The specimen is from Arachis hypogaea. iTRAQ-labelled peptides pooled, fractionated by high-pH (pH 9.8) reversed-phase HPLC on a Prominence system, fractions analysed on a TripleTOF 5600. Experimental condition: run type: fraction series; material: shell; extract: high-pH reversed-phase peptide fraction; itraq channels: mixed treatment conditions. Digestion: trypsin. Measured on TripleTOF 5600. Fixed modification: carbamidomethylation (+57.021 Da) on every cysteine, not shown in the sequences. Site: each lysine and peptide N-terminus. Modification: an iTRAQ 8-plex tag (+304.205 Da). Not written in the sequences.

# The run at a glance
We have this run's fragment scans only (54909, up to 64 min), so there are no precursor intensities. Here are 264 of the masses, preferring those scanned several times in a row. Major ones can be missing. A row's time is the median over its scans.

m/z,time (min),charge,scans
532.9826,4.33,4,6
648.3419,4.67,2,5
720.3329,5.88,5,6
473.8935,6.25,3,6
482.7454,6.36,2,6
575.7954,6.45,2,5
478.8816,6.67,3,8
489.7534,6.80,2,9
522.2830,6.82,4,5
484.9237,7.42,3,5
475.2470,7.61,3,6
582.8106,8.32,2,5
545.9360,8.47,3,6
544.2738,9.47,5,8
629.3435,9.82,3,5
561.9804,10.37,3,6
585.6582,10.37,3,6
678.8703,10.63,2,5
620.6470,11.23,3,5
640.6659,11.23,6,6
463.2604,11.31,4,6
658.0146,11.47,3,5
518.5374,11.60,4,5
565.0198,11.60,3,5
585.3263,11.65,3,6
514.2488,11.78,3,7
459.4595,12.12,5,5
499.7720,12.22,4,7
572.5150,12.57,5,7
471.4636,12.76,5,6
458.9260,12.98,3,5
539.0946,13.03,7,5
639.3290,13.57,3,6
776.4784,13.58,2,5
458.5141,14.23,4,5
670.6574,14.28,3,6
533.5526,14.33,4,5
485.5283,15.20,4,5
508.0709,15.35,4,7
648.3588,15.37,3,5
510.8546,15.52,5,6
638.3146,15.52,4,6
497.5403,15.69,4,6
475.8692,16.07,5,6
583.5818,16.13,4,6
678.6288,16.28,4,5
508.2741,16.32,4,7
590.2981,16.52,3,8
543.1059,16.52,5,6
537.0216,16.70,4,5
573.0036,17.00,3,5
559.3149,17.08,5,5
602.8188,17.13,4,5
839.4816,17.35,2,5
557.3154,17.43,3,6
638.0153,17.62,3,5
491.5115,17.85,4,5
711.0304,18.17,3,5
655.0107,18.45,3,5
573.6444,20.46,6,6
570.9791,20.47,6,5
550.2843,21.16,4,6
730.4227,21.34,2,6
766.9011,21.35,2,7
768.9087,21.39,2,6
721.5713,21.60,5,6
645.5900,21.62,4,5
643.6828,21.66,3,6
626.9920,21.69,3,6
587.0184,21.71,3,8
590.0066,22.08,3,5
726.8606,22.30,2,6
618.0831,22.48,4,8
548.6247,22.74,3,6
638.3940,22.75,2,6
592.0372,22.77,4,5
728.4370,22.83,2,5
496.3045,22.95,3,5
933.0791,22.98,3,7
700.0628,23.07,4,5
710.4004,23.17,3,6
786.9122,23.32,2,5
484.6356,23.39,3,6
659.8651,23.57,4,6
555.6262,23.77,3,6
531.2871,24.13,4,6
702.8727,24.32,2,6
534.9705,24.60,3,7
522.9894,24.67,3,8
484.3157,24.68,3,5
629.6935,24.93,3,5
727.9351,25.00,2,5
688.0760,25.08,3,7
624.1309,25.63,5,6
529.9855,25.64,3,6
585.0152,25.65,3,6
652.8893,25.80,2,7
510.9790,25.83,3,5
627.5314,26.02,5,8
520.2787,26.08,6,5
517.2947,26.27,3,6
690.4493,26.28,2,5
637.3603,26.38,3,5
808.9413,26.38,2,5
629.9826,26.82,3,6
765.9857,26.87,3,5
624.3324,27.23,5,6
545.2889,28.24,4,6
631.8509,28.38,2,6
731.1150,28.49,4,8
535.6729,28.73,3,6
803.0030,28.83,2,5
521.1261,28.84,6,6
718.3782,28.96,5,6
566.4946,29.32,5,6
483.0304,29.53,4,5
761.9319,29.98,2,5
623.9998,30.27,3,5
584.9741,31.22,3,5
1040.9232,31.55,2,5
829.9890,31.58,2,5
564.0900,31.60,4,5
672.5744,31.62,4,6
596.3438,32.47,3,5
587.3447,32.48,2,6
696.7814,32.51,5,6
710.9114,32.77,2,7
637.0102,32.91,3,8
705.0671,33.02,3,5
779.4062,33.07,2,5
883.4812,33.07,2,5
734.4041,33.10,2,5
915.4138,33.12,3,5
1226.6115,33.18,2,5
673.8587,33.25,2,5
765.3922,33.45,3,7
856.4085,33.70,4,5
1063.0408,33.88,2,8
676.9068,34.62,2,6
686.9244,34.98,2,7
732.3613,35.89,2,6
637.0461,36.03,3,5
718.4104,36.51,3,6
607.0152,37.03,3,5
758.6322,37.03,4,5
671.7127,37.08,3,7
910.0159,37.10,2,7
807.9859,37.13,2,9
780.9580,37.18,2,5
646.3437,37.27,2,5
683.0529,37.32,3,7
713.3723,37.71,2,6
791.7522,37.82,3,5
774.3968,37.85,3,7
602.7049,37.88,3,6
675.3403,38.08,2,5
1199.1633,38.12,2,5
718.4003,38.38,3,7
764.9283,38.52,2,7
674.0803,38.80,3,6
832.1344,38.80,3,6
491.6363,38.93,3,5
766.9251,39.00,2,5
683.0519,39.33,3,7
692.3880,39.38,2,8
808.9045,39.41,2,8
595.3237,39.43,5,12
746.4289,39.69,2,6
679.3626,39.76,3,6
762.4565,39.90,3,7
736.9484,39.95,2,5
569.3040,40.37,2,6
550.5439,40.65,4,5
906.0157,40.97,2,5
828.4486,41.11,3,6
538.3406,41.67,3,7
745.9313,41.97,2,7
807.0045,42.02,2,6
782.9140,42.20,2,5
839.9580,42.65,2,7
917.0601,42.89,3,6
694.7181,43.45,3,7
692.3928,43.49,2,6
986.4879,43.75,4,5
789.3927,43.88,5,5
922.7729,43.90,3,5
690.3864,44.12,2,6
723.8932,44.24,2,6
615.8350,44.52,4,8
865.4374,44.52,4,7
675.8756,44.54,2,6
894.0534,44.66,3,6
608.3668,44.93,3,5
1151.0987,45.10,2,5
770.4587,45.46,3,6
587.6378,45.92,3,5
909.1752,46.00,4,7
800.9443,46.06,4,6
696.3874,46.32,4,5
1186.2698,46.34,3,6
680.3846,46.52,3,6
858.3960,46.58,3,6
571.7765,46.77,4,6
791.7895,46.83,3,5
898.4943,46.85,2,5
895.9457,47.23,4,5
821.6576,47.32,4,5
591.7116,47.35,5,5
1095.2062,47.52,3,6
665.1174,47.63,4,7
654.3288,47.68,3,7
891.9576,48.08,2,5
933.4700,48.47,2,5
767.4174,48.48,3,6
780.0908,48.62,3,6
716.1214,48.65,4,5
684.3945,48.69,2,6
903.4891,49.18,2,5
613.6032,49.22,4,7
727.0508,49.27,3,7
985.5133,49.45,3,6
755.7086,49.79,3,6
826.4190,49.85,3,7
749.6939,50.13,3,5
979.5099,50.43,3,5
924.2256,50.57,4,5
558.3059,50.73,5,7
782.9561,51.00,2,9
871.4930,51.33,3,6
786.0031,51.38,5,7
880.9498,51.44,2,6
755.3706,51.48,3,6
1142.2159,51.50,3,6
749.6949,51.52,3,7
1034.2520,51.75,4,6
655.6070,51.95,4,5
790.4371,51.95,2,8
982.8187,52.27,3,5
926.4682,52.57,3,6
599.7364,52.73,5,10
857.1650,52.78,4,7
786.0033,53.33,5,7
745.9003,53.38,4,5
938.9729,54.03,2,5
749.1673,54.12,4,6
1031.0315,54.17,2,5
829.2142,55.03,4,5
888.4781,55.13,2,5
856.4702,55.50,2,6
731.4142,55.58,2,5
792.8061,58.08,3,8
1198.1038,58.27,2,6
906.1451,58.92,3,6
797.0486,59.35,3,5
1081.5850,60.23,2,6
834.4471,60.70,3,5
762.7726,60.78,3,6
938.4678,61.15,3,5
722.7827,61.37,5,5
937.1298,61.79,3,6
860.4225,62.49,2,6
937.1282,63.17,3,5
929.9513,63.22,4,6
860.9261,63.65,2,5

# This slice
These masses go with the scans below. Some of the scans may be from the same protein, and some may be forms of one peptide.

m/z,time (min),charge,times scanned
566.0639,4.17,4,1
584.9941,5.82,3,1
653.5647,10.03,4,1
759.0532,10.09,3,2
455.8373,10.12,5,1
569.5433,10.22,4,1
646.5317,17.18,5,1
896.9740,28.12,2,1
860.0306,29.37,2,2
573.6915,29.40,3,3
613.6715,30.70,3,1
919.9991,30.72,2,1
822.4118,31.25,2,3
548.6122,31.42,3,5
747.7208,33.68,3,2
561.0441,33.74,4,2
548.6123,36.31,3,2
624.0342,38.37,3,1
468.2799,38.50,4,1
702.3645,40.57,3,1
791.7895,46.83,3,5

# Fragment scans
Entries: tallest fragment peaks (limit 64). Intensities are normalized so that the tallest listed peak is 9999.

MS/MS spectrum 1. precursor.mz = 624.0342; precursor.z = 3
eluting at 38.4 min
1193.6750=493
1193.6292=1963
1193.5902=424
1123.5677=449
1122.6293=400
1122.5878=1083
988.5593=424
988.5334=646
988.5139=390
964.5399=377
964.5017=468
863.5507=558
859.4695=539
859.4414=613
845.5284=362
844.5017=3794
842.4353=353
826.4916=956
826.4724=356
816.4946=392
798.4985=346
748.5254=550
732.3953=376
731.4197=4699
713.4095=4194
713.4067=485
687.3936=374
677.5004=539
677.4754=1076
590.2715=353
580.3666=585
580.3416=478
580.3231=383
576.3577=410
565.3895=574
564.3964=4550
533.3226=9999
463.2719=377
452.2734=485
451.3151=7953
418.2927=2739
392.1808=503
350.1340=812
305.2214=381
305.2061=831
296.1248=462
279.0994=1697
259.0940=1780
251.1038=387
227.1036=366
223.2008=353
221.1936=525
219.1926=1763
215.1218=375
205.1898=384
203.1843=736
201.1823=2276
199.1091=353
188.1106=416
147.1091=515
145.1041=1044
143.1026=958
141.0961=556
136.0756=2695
Fragment matches: y1 +K (451.32); y2 +I (564.40); y3 +L (677.48); y4 +A (748.53); y5 +D (863.55); b1 +L (418.29); b2 +D (533.32); b4 +PT (731.42); b5 +I (844.50); b7 +YD (1122.59); b8 +A (1193.63); y5-H2O (845.53); b4-H2O (713.41); b5-H2O (826.49); int. YDA (350.13); int. IYD (392.18); Y immonium (136.08)
Rank 1: LDPTIYDALIK
Confidence: 99%

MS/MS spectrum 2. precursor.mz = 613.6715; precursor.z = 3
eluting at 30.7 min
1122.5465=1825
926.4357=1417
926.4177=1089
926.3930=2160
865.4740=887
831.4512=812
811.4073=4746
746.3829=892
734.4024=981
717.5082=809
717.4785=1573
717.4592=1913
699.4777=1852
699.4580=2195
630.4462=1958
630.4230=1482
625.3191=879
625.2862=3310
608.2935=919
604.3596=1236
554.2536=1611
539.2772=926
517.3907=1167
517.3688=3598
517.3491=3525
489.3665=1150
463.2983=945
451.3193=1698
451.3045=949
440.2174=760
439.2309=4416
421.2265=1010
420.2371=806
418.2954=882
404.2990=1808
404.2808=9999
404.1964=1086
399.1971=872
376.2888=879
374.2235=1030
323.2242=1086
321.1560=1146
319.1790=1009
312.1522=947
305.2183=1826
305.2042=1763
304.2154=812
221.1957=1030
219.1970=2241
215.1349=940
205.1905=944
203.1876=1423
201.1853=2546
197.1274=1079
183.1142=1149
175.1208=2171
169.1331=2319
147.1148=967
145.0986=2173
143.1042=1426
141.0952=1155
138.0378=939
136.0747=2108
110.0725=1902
Fragment matches: y1 +R (175.12); y3 +TY (439.23); y4 +D (554.25); y5 +A (625.29); y7 +SV (811.41); y8 +D (926.42); y10 +PV (1122.55); b1 +V (404.28); b2 +I (517.37); b3 +L (630.45); b4 +S (717.48); y2-NH3 (321.16); y3-H2O (421.23); b4-H2O (699.48); a1 (376.29); a2 (489.37); int. PV-CO (169.13); int. PV (197.13); Y immonium (136.07)
Rank 1: VILSPVDSVADTYR
Confidence: 99%

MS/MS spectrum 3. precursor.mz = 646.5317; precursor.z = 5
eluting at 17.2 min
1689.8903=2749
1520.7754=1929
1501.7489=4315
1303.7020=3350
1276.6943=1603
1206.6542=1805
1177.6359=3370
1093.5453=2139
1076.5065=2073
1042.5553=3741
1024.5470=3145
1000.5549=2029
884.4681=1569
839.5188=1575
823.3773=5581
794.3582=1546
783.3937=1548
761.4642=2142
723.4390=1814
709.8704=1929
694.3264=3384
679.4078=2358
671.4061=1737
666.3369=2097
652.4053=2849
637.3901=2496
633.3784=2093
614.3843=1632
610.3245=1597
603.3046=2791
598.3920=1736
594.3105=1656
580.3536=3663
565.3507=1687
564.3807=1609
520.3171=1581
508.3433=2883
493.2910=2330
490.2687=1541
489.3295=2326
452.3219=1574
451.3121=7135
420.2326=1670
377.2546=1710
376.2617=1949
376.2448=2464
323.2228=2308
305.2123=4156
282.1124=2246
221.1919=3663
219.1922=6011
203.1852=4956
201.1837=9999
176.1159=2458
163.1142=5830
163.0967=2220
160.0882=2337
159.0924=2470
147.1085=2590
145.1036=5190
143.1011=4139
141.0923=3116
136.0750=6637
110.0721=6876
Fragment matches: y1 +K (451.31); y2 +G (508.34); y3 +G (565.35); y4 +S (652.41); y5 +A (723.44); y19++ (1093.55); b3 +NTL (633.38); b8 (1042.56); b9++ +Y (603.30); b11++ +VN (709.87); b14 +TVA (1689.89); y7-NH3++ (490.27); y13-H2O (1520.78); b8-H2O (1024.55); b9-H2O++ (594.31); b12-H2O (1501.75); H immonium (110.07); Y immonium (136.08); tag ion (305.21)
Rank 1: NTLAGHSGYVNTVAVSPDGSLCASGGK via the M+1 peak
Confidence: 85%
Other contenders: something unlisted [15%]

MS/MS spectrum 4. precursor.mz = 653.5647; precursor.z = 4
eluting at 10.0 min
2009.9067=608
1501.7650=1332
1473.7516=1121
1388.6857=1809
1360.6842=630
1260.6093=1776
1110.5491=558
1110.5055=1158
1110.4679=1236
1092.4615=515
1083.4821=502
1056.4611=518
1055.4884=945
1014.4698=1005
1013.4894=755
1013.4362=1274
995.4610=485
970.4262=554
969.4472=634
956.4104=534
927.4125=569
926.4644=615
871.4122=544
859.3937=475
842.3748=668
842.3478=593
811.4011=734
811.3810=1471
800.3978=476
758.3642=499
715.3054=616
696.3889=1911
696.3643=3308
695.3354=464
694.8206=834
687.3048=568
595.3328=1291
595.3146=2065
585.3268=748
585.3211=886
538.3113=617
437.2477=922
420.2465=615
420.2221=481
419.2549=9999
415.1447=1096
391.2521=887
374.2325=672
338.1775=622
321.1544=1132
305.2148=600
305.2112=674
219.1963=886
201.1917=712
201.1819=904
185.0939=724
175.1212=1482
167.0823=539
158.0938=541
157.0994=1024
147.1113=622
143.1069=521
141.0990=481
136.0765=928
Fragment matches: y1 +R (175.12); y2 +Y (338.18); y3 +V (437.25); y5 +GT (595.31); y6 +T (696.36); y7 +D (811.40); y9 +SD (1013.44); y10 +P (1110.51); y17++ (969.45); b1 +N (419.25); b9 (1260.61); b10 +Q (1388.69); b11 +L (1501.77); y1-NH3 (158.09); y2-NH3 (321.15); y3-NH3 (420.22); y9-H2O (995.46); b3-H2O (585.33); a11 (1473.75); int. PSDD (415.14); Y immonium (136.08); tag ion (305.21)
Rank 1: NPSAAEDRDQLPSDDTGTVYR
Confidence: 99%

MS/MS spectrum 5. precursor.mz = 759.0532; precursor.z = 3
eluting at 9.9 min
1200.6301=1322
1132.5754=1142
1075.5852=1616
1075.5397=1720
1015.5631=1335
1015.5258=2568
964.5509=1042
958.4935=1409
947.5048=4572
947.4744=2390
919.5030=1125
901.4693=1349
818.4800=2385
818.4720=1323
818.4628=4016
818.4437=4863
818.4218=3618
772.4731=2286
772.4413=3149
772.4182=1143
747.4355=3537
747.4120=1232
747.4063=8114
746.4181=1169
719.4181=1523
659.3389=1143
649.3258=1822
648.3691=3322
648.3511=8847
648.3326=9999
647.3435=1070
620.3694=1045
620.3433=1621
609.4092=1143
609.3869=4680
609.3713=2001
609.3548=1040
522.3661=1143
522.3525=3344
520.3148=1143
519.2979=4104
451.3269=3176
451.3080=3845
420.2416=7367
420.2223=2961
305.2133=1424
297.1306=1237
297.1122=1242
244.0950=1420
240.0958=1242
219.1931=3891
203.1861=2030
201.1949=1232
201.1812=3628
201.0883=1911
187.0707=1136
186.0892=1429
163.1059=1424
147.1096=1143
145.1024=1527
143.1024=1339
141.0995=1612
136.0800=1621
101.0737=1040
Fragment matches: y1 +K (451.33); y2 +A (522.35); y3 +S (609.39); y4 +Y (772.44); y7 +GGE (1015.53); y9 +GQ (1200.63); b1 +D (420.24); b2 +V (519.30); b3 +E (648.35); b4 +V (747.41); b5 +A (818.46); b6 +E (947.50); b7 +Q (1075.54); b8 +G (1132.58); a3 (620.34); a4 (719.42); a6 (919.50); tag ion (305.21)
Rank 1: DVEVAEQGQGGEYSAK
Confidence: 99%

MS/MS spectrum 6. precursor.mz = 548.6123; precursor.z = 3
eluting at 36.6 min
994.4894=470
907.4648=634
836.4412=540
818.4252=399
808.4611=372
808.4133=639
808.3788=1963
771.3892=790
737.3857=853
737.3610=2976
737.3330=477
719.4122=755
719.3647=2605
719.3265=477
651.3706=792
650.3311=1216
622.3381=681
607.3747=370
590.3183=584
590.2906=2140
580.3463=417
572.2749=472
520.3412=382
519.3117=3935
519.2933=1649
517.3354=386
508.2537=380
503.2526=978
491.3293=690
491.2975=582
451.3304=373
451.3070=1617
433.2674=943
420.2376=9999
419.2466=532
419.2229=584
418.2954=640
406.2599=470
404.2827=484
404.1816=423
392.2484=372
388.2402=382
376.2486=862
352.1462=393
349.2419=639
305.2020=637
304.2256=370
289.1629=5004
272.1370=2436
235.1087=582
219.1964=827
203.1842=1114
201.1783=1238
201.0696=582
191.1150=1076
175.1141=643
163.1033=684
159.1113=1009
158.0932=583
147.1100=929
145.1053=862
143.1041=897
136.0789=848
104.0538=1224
Fragment matches: y2 +NR (289.16); y3 +D (404.18); y4 +V (503.25); y5 +S (590.29); y6 +F (737.36); y7 +A (808.38); y8 +V (907.46); y9 +S (994.49); b1 +D (420.24); b2 +V (519.31); b4 +MS (737.39); b5 +V (836.44); y1-NH3 (158.09); y2-NH3 (272.14); y5-H2O (572.27); b4-H2O (719.36); b5-H2O (818.43); a1 (392.25); int. FS (235.11); M immonium (104.05)
Rank 1: DVMSVAFSVDNR
Confidence: 99%

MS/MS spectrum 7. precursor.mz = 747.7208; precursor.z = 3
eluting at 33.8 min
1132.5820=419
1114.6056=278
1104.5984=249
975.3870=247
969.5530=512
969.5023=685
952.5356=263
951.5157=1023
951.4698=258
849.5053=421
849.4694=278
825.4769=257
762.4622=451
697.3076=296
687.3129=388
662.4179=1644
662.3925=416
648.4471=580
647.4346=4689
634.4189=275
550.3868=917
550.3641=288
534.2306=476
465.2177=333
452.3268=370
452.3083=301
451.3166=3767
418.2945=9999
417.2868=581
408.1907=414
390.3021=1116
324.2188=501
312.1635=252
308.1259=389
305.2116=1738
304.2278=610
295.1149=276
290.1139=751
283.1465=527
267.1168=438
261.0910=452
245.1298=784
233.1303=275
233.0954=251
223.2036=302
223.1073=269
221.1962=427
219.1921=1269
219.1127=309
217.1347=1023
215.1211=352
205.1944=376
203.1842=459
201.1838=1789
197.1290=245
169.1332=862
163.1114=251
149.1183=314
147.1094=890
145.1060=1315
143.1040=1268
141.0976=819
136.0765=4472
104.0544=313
Fragment matches: y1 +K (451.32); y2 +V (550.39); y3 +P (647.43); y3++ (324.22); y4 +D (762.46); y5 +S (849.51); b1 +I (418.29); b3 +PF (662.42); b4 +Y (825.48); b6 +GS (969.55); b7 +Y (1132.58); b6-H2O (951.52); b7-H2O (1114.61); a1 (390.30); a3 (634.42); a7 (1104.60); int. PV-CO (169.13); int. PV (197.13); int. ME-CO (233.10); int. ME (261.09); int. PFY (408.19); M immonium (104.05); Y immonium (136.08); tag ion (305.21)
Rank 1: IPFYGSYMESDPVK
Confidence: 99%

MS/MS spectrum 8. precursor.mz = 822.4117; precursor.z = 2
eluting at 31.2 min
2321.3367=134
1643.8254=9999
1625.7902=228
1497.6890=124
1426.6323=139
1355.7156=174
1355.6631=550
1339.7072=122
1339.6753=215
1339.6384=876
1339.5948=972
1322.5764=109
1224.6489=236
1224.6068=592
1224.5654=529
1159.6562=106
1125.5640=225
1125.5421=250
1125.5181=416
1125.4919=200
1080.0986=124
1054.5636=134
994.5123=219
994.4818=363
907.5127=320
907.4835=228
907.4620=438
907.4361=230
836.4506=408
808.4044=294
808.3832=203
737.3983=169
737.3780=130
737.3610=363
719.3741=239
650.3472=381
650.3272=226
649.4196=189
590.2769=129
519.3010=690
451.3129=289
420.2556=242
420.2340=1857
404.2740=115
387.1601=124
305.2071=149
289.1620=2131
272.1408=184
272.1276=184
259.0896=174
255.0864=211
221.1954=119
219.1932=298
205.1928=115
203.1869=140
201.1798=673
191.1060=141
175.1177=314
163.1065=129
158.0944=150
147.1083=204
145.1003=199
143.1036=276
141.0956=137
Same neutral mass as scan 6, in a different charge state, but 5 min earlier. Shared peaks include scan 6's b1, b2, b4, b5, y2, y6, y8 and y9.
Fragment matches: y1 +R (175.12); y2 +N (289.16); y6 (737.36); y7 +A (808.40); y8 +V (907.46); y9 +S (994.48); y10 +M (1125.54); y11 +V (1224.61); b1 +D (420.23); b2 +V (519.30); b3 +M (650.35); b4 +S (737.38); b5 +V (836.45); b6 +A (907.48); b7 +F (1054.56); b10 +SVD (1355.66); y1-NH3 (158.09); y3-NH3 (387.16); b4-H2O (719.37); precursor (1643.83)
Rank 1: DVMSVAFSVDNR
Confidence: 99%

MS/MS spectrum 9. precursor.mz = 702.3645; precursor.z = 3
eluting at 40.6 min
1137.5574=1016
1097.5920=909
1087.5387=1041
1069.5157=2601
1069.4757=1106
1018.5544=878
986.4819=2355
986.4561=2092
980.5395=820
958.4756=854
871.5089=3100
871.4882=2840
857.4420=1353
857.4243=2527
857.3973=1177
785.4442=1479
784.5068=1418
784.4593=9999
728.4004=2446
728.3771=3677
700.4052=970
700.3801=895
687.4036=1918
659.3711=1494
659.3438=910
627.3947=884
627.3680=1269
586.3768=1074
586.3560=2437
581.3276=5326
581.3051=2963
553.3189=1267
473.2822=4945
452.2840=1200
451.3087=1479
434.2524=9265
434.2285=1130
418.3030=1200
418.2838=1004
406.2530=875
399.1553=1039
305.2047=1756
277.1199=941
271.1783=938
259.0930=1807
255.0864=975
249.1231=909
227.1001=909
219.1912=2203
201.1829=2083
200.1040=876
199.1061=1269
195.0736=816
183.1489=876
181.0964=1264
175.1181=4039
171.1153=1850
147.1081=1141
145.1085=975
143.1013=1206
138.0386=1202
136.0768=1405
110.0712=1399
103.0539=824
Fragment matches: y1 +R (175.12); y5 (473.28); y6 +I (586.38); y7 +T (687.40); y8 +P (784.46); y9 +S (871.51); y10 +F (1018.55); b1 +E (434.25); b2 +F (581.33); b3 +F (728.40); b4 +E (857.44); b5 +E (986.48); b6 +T (1087.54); b6-H2O (1069.52); a1 (406.25); a2 (553.32); a3 (700.41); int. IG (171.12); int. GAA (200.10); int. TF (249.12); int. EE (259.09); int. FE (277.12)
Rank 1: EFFEETFSPTIGAAVR
Confidence: 99%

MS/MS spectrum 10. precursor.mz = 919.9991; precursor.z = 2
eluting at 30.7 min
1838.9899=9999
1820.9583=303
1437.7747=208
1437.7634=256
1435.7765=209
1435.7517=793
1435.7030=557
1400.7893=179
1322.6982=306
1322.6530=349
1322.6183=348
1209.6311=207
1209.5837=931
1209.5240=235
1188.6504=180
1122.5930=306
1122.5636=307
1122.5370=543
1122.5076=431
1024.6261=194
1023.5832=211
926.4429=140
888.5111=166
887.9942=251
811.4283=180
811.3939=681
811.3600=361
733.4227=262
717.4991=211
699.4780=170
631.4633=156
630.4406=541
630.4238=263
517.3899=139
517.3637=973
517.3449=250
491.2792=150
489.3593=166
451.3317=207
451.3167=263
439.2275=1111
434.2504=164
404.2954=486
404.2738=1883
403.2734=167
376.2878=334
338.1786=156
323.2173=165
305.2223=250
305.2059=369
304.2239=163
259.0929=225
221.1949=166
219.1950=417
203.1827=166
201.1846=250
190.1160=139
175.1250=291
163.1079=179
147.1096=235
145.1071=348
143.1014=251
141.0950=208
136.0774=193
Same neutral mass as scan 2, at another charge and at about the same time. The peaks in common include that scan's b1, b2, b3, y3, y7 and y10.
Fragment matches: y2 +YR (338.18); y3 +T (439.23); y7 (811.39); y10 +PVD (1122.54); y11 +S (1209.58); y12 +L (1322.65); y13 +I (1435.75); b1 +V (404.27); b2 +I (517.36); b3 +L (630.44); b11 (1400.79); b4-H2O (699.48); a1 (376.29); Y immonium (136.08)
Rank 1: VILSPVDSVADTYR
Confidence: 99%

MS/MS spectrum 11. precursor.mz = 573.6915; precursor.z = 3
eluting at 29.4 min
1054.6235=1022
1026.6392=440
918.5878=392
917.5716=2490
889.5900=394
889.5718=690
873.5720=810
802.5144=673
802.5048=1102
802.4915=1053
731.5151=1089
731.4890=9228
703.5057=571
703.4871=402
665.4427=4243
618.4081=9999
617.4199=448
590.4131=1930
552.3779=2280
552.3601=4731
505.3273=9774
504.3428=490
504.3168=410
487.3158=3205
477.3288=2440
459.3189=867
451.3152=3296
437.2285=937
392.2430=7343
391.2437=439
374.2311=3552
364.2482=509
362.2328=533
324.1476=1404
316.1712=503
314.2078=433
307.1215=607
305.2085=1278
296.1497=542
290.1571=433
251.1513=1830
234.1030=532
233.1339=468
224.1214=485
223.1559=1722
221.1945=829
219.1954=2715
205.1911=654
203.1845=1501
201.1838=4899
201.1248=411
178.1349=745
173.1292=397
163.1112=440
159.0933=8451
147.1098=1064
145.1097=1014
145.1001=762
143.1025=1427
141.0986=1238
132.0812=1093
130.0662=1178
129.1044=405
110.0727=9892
Fragment matches: y1 +K (451.32); y2 +T (552.36); y3 +L (665.44); y4 +H (802.50); b1 +S (392.24); b2 +I (505.33); b3 +I (618.41); b4 +L (731.49); b5 +W (917.57); b6 +H (1054.62); b2-H2O (487.32); a1 (364.25); a2 (477.33); a3 (590.41); a5 (889.57); a6 (1026.64); int. LWH (437.23); H immonium (110.07); W immonium (159.09); tag ion (305.21)
Rank 1: SIILWHLTK
Confidence: 99%

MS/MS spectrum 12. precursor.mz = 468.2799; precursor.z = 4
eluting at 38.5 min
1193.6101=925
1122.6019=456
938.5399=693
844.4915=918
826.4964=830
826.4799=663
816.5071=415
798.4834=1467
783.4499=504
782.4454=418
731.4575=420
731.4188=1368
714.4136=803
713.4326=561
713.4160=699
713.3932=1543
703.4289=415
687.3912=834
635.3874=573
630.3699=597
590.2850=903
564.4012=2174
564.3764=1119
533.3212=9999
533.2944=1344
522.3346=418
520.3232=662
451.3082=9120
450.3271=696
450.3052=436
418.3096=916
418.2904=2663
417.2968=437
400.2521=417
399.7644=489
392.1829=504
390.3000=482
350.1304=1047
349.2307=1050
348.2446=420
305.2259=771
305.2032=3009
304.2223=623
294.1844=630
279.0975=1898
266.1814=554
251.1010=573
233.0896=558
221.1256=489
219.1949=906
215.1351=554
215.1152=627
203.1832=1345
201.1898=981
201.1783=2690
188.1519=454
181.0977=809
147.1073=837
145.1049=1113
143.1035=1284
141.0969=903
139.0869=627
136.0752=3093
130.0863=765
The same neutral mass as scan 1, in a different charge state and at about the same time. The peaks in common include that scan's b1, b2, b4, b5, b7, b8, y1 and y2.
Fragment matches: y1 +K (451.31); y2 +I (564.40); b1 +L (418.29); b2 +D (533.32); b3 +P (630.37); b4 +T (731.42); b5 +I (844.49); b7 +YD (1122.60); b8 +A (1193.61); b4-H2O (713.42); b5-H2O (826.50); a1 (390.30); a4 (703.43); a5 (816.51); int. YDA (350.13); Y immonium (136.08)
Rank 1: LDPTIYDALIK
Confidence: 99%

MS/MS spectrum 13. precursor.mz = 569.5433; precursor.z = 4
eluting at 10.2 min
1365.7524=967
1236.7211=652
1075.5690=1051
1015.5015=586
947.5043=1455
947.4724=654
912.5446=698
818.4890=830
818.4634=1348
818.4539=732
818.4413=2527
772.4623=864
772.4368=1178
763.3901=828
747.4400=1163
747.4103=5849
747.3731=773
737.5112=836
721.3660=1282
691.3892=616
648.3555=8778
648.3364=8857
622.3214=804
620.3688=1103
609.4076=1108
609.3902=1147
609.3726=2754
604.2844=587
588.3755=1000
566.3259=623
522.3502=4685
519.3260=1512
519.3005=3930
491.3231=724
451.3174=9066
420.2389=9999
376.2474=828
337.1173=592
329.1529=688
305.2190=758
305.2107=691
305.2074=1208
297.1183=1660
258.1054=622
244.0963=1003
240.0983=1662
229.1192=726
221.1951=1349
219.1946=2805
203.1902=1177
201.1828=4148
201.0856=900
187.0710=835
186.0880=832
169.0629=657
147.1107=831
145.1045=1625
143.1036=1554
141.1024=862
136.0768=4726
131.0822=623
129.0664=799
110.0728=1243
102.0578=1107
Same neutral mass as scan 5, in a different charge state and at about the same time. Shared peaks include scan 5's b2, b3, b4, b5, b6, y1, y2 and y3.
Fragment matches: y1 +K (451.32); y2 +A (522.35); y3 +S (609.39); y4 +Y (772.46); b1 +D (420.24); b2 +V (519.30); b3 +E (648.36); b4 +V (747.41); b5 +A (818.45); b6 +E (947.50); b7 +Q (1075.57); int. QG (186.09); int. GE (187.07); int. AE (201.09); int. VE (229.12); Y immonium (136.08); tag ion (305.21)
Rank 1: DVEVAEQGQGGEYSAK
Confidence: 99%

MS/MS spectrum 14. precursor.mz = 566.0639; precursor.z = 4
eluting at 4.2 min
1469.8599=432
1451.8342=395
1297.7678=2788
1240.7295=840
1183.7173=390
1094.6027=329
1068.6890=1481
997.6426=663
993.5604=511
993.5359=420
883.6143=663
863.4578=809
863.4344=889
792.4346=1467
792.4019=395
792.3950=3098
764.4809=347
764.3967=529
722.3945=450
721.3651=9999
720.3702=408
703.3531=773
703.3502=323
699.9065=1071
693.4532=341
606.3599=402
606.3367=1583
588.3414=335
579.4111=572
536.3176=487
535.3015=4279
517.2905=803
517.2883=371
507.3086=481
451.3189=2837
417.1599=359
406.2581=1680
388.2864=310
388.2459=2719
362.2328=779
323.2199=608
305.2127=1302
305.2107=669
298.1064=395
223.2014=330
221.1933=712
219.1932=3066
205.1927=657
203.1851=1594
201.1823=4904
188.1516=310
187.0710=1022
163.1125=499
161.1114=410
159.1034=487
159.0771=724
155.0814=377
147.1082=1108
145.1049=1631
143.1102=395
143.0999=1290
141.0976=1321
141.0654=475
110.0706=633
Fragment matches: y1 +K (451.32); y2 +K (883.61); y3 +N (997.64); y4 +A (1068.69); y5 +N(deam) (1183.72); y6 +G (1240.73); y7 +G (1297.77); y8++ +T (699.91); y9 +A (1469.86); b1 +T (406.26); b2 +E (535.30); b3 +A (606.34); b4 +D (721.37); b5 +A (792.40); b6 +A (863.43); y9-H2O (1451.83); b2-H2O (517.29); b4-H2O (703.35); a2 (507.31); int. TG-H2O (141.07); int. TG (159.08); int. AD (187.07); tag ion (305.21)
Rank 1: TEADAATGGN(deam)ANKK
Confidence: 95%

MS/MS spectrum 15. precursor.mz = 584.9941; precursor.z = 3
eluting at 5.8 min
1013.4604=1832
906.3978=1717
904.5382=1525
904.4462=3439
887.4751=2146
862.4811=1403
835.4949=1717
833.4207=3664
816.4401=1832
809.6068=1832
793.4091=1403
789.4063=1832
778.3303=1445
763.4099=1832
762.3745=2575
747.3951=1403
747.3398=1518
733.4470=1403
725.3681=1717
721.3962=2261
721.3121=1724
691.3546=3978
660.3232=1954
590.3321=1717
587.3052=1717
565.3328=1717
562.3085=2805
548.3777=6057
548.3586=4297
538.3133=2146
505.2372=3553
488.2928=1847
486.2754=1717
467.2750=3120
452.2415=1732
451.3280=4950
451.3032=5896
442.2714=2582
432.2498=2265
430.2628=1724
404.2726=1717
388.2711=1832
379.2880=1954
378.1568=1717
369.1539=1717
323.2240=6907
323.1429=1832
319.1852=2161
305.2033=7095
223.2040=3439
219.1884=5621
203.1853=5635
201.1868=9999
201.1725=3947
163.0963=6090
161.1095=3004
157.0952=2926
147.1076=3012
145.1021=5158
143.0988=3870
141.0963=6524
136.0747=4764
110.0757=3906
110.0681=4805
Fragment matches: no assignments
Rank 1: none found

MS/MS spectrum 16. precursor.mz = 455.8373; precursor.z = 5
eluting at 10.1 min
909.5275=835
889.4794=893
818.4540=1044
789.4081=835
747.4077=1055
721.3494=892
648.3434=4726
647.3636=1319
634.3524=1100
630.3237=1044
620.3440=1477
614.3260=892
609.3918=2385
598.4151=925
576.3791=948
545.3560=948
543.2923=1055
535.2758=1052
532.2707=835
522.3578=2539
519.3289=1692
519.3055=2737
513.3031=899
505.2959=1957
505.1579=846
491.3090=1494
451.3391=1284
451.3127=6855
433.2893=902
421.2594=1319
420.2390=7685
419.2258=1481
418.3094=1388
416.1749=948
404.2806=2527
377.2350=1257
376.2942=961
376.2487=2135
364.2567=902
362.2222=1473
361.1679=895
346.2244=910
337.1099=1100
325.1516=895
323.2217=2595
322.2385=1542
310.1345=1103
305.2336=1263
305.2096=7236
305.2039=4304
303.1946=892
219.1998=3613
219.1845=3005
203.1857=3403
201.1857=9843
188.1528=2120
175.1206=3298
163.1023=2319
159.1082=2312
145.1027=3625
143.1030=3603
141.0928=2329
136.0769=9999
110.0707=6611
The same neutral mass as scan 13, at another charge and at about the same time. Recurring here: that scan's b1, b2, b3, b4, b5, y1, y2 and y3.
Fragment matches: y1 +K (451.31); y2 +A (522.36); y3 +S (609.39); b1 +D (420.24); b2 +V (519.31); b3 +E (648.34); b4 +V (747.41); b5 +A (818.45); a2 (491.31); a3 (620.34); Y immonium (136.08); tag ion (305.21)
Rank 1: DVEVAEQGQGGEYSAK
Confidence: 99%

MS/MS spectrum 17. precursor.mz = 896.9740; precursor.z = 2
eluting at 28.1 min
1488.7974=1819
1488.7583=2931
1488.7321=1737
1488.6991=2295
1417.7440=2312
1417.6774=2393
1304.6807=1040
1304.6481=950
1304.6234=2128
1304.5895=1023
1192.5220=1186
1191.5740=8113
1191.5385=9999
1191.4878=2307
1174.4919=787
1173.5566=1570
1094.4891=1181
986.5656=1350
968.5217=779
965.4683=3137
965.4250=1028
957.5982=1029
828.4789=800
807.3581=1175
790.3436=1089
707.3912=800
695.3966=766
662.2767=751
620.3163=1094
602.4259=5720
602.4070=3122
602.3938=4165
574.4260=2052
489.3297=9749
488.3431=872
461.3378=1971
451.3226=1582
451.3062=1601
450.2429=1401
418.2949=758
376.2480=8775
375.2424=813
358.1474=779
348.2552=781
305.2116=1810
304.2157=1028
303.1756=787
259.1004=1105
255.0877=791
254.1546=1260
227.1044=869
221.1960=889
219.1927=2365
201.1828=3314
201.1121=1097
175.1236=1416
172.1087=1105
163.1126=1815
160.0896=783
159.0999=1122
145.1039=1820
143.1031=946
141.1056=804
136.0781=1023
Fragment matches: y2 +QR (303.18); y3 +F (450.24); y9 (1094.49); y10 +P (1191.54); y11 +L (1304.62); b1 +A (376.25); b2 +L (489.33); y6-NH3 (790.34); a1 (348.26); a2 (461.34); a3 (574.43); tag ion (305.21)
Rank 1: ALLPEGTPMEFQR
Confidence: 99%

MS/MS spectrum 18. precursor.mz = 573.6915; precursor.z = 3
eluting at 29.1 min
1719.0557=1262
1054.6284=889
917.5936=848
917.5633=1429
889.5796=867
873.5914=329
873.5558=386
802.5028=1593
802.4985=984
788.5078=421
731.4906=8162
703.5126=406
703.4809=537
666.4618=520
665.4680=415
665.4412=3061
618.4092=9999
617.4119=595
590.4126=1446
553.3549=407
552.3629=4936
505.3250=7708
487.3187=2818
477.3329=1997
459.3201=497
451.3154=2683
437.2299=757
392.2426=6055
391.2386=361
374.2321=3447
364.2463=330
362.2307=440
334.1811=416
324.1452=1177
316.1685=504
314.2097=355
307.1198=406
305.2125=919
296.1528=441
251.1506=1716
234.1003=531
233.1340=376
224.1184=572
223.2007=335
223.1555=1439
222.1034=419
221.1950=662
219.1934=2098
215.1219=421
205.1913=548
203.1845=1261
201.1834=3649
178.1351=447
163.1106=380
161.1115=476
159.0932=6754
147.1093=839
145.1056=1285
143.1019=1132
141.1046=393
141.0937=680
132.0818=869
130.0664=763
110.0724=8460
Same precursor as scan 11 and at about the same time. Shared peaks include scan 11's b3, b4, b5, b6, y1, y2, y3 and y4.
Fragment matches: y1 +K (451.32); y2 +T (552.36); y3 +L (665.44); y4 +H (802.50); b1 +S (392.24); b2 +I (505.33); b3 +I (618.41); b4 +L (731.49); b5 +W (917.56); b6 +H (1054.63); b2-H2O (487.32); a1 (364.25); a2 (477.33); a3 (590.41); a5 (889.58); precursor (1719.06); int. HL-CO (223.16); int. HL (251.15); int. WH (324.15); int. LWH (437.23); H immonium (110.07); W immonium (159.09); tag ion (305.21)
Rank 1: SIILWHLTK
Confidence: 99%

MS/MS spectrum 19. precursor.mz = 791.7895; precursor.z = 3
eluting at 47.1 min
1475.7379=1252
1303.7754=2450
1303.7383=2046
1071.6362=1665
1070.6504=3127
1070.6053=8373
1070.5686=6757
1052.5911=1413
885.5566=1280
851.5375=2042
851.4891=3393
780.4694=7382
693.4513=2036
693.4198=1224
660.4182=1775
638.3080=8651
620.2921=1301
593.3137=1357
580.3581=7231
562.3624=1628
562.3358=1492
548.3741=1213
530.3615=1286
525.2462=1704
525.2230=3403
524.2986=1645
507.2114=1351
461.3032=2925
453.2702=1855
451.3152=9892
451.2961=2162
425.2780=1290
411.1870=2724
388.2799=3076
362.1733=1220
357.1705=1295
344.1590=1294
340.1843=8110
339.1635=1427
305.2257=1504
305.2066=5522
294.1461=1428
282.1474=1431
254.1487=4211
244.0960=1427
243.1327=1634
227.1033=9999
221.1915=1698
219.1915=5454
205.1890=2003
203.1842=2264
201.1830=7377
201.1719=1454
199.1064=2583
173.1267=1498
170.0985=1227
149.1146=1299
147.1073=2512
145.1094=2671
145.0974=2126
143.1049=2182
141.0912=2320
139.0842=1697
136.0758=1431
Fragment matches: no assignments
Rank 1: no confident match

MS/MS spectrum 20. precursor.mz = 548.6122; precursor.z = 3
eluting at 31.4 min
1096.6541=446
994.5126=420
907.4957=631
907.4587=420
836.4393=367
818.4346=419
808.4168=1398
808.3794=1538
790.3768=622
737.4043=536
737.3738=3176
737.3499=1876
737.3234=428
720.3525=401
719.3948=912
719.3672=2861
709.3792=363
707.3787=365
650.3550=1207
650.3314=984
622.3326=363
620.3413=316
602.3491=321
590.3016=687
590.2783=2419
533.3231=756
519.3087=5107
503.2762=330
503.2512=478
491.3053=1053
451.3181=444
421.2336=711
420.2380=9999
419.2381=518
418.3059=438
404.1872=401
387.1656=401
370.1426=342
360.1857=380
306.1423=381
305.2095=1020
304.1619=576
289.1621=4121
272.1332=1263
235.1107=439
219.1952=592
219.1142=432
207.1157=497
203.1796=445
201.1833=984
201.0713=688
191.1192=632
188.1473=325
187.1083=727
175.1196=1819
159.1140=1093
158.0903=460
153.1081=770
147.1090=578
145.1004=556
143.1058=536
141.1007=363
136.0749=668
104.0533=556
Same precursor as scan 6, but 5 min earlier. Shared peaks include scan 6's b5, y2, y3, y4, y5, y6, y7 and y8.
Fragment matches: y1 +R (175.12); y2 +N (289.16); y3 +D (404.19); y4 +V (503.25); y5 +S (590.28); y6 +F (737.35); y7 +A (808.38); y8 +V (907.46); y9 +S (994.51); b1 +D (420.24); b2 +V (519.31); b3 +M (650.36); b4 +S (737.37); b5 +V (836.44); b6 +A (907.50); y1-NH3 (158.09); y2-NH3 (272.13); y3-NH3 (387.17); y7-H2O (790.38); b4-H2O (719.37); b5-H2O (818.43); a2 (491.31); a4 (709.38); int. SV-CO (159.11); int. SV (187.11); int. AF-CO (191.12); int. AF (219.11); int. AFS (306.14); M immonium (104.05); tag ion (305.21)
Rank 1: DVMSVAFSVDNR
Confidence: 99%

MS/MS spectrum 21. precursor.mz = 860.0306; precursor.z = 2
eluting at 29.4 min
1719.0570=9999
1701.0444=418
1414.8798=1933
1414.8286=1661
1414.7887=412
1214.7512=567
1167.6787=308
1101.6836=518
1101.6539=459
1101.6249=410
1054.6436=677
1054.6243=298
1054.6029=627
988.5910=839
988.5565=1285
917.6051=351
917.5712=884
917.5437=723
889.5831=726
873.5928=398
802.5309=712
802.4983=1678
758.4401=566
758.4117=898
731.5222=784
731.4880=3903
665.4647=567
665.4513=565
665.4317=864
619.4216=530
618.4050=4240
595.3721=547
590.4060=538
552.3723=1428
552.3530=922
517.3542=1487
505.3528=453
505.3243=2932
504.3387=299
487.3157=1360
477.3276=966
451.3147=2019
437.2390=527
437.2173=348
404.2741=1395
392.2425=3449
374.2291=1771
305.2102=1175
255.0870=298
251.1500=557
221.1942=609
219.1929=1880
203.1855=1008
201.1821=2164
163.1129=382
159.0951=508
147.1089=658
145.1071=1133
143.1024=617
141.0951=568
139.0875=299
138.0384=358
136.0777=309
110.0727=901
The same neutral mass as scan 11, at another charge and at about the same time. Shared peaks include that scan's b3, b4, b5, b6, y1, y2, y3 and y4.
Fragment matches: y1 +K (451.31); y2 +T (552.37); y3 +L (665.45); y4 +H (802.50); y5 +W (988.59); y6 +L (1101.68); y7 +I (1214.75); b1 +S (392.24); b2 +I (505.32); b3 +I (618.41); b4 +L (731.49); b5 +W (917.57); b6 +H (1054.64); b2-H2O (487.32); a2 (477.33); a3 (590.41); H immonium (110.07); tag ion (305.21)
Rank 1: SIILWHLTK
Confidence: 99%

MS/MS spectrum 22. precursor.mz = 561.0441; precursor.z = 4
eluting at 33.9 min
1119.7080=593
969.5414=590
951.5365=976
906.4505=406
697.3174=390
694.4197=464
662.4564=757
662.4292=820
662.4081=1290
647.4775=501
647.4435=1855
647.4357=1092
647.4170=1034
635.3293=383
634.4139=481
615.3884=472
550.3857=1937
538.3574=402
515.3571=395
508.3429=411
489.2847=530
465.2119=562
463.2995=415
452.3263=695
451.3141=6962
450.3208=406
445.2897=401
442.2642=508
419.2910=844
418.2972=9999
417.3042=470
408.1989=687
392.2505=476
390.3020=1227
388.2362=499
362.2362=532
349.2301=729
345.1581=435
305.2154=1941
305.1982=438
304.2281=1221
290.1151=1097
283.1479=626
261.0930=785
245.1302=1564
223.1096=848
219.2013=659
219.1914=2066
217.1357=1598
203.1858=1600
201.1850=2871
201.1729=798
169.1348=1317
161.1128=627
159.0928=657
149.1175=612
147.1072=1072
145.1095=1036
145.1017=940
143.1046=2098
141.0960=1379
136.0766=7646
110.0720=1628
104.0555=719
Same neutral mass as scan 7, at another charge and at about the same time. The peaks in common include that scan's b1, b3, b6, y1, y2 and y3.
Fragment matches: y1 +K (451.31); y2 +V (550.39); y3 +P (647.44); b1 +I (418.30); b2 +P (515.36); b3 +F (662.41); b6 +YGS (969.54); b6-H2O (951.54); a1 (390.30); a3 (634.41); int. PF (245.13); int. PFYG (465.21); M immonium (104.06); Y immonium (136.08)
Rank 1: IPFYGSYMESDPVK
Confidence: 99%

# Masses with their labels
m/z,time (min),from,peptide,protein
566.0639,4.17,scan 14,TEADAATGGN(deam)ANKK,Uncharacterized protein (A0A444Z0X7)
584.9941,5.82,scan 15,no label,-
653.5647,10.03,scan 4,NPSAAEDRDQLPSDDTGTVYR,K Homology domain-containing protein (A0A444ZQ39)
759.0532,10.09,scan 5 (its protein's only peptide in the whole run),DVEVAEQGQGGEYSAK,Aquaporin (A0A444Y824) (rests on one peptide)
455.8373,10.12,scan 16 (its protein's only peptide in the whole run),DVEVAEQGQGGEYSAK,Aquaporin (A0A444Y824) (rests on one peptide)
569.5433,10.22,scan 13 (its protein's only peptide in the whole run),DVEVAEQGQGGEYSAK,Aquaporin (A0A444Y824) (rests on one peptide)
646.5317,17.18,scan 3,NTLAGHSGYVNTVAVSPDGSLCASGGK via the M+1 peak,Uncharacterized protein (A0A444Z0X7)
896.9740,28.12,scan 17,ALLPEGTPMEFQR,Vps53 N-terminal domain-containing protein (A0A444YQ82)
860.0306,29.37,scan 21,SIILWHLTK,Uncharacterized protein (A0A444Z0X7)
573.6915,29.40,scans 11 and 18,SIILWHLTK,Uncharacterized protein (A0A444Z0X7)
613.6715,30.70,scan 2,VILSPVDSVADTYR,Vps53 N-terminal domain-containing protein (A0A444YQ82)
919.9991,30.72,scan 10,VILSPVDSVADTYR,Vps53 N-terminal domain-containing protein (A0A444YQ82)
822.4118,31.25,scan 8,DVMSVAFSVDNR,Uncharacterized protein (A0A444Z0X7)
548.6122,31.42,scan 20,DVMSVAFSVDNR,Uncharacterized protein (A0A444Z0X7)
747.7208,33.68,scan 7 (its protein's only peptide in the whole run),IPFYGSYMESDPVK,Signal recognition particle 54 kDa protein (A0A444YZJ2) (rests on one peptide)
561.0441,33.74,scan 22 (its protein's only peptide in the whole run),IPFYGSYMESDPVK,Signal recognition particle 54 kDa protein (A0A444YZJ2) (rests on one peptide)
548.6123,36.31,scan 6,DVMSVAFSVDNR,Uncharacterized protein (A0A444Z0X7)
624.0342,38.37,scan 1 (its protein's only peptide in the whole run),LDPTIYDALIK,RuvB-like helicase (A0A444XCD3) (rests on one peptide)
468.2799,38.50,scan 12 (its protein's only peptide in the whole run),LDPTIYDALIK,RuvB-like helicase (A0A444XCD3) (rests on one peptide)
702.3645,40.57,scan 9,EFFEETFSPTIGAAVR,a variant or close relative of K Homology domain-containing protein (A0A444ZQ39)
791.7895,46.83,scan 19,no label,-

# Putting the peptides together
- Scans 2, 10 and 17: 2 peptides of Vps53 N-terminal domain-containing protein (Ahy_B06g083708, A0A444YQ82). These scans cover residues 716-742 of its 842 residues.
- Scans 3, 6, 8, 11, 14, 18, 20 and 21: 4 peptides of Uncharacterized protein (Ahy_B05g075272, A0A444Z0X7). These scans cover residues 39-47, 107-118, 187-213 and 277-290 of its 775 residues.
- Scans 4 and 9: 2 peptides of K Homology domain-containing protein (Ahy_B04g073237, A0A444ZQ39) or of its close relatives.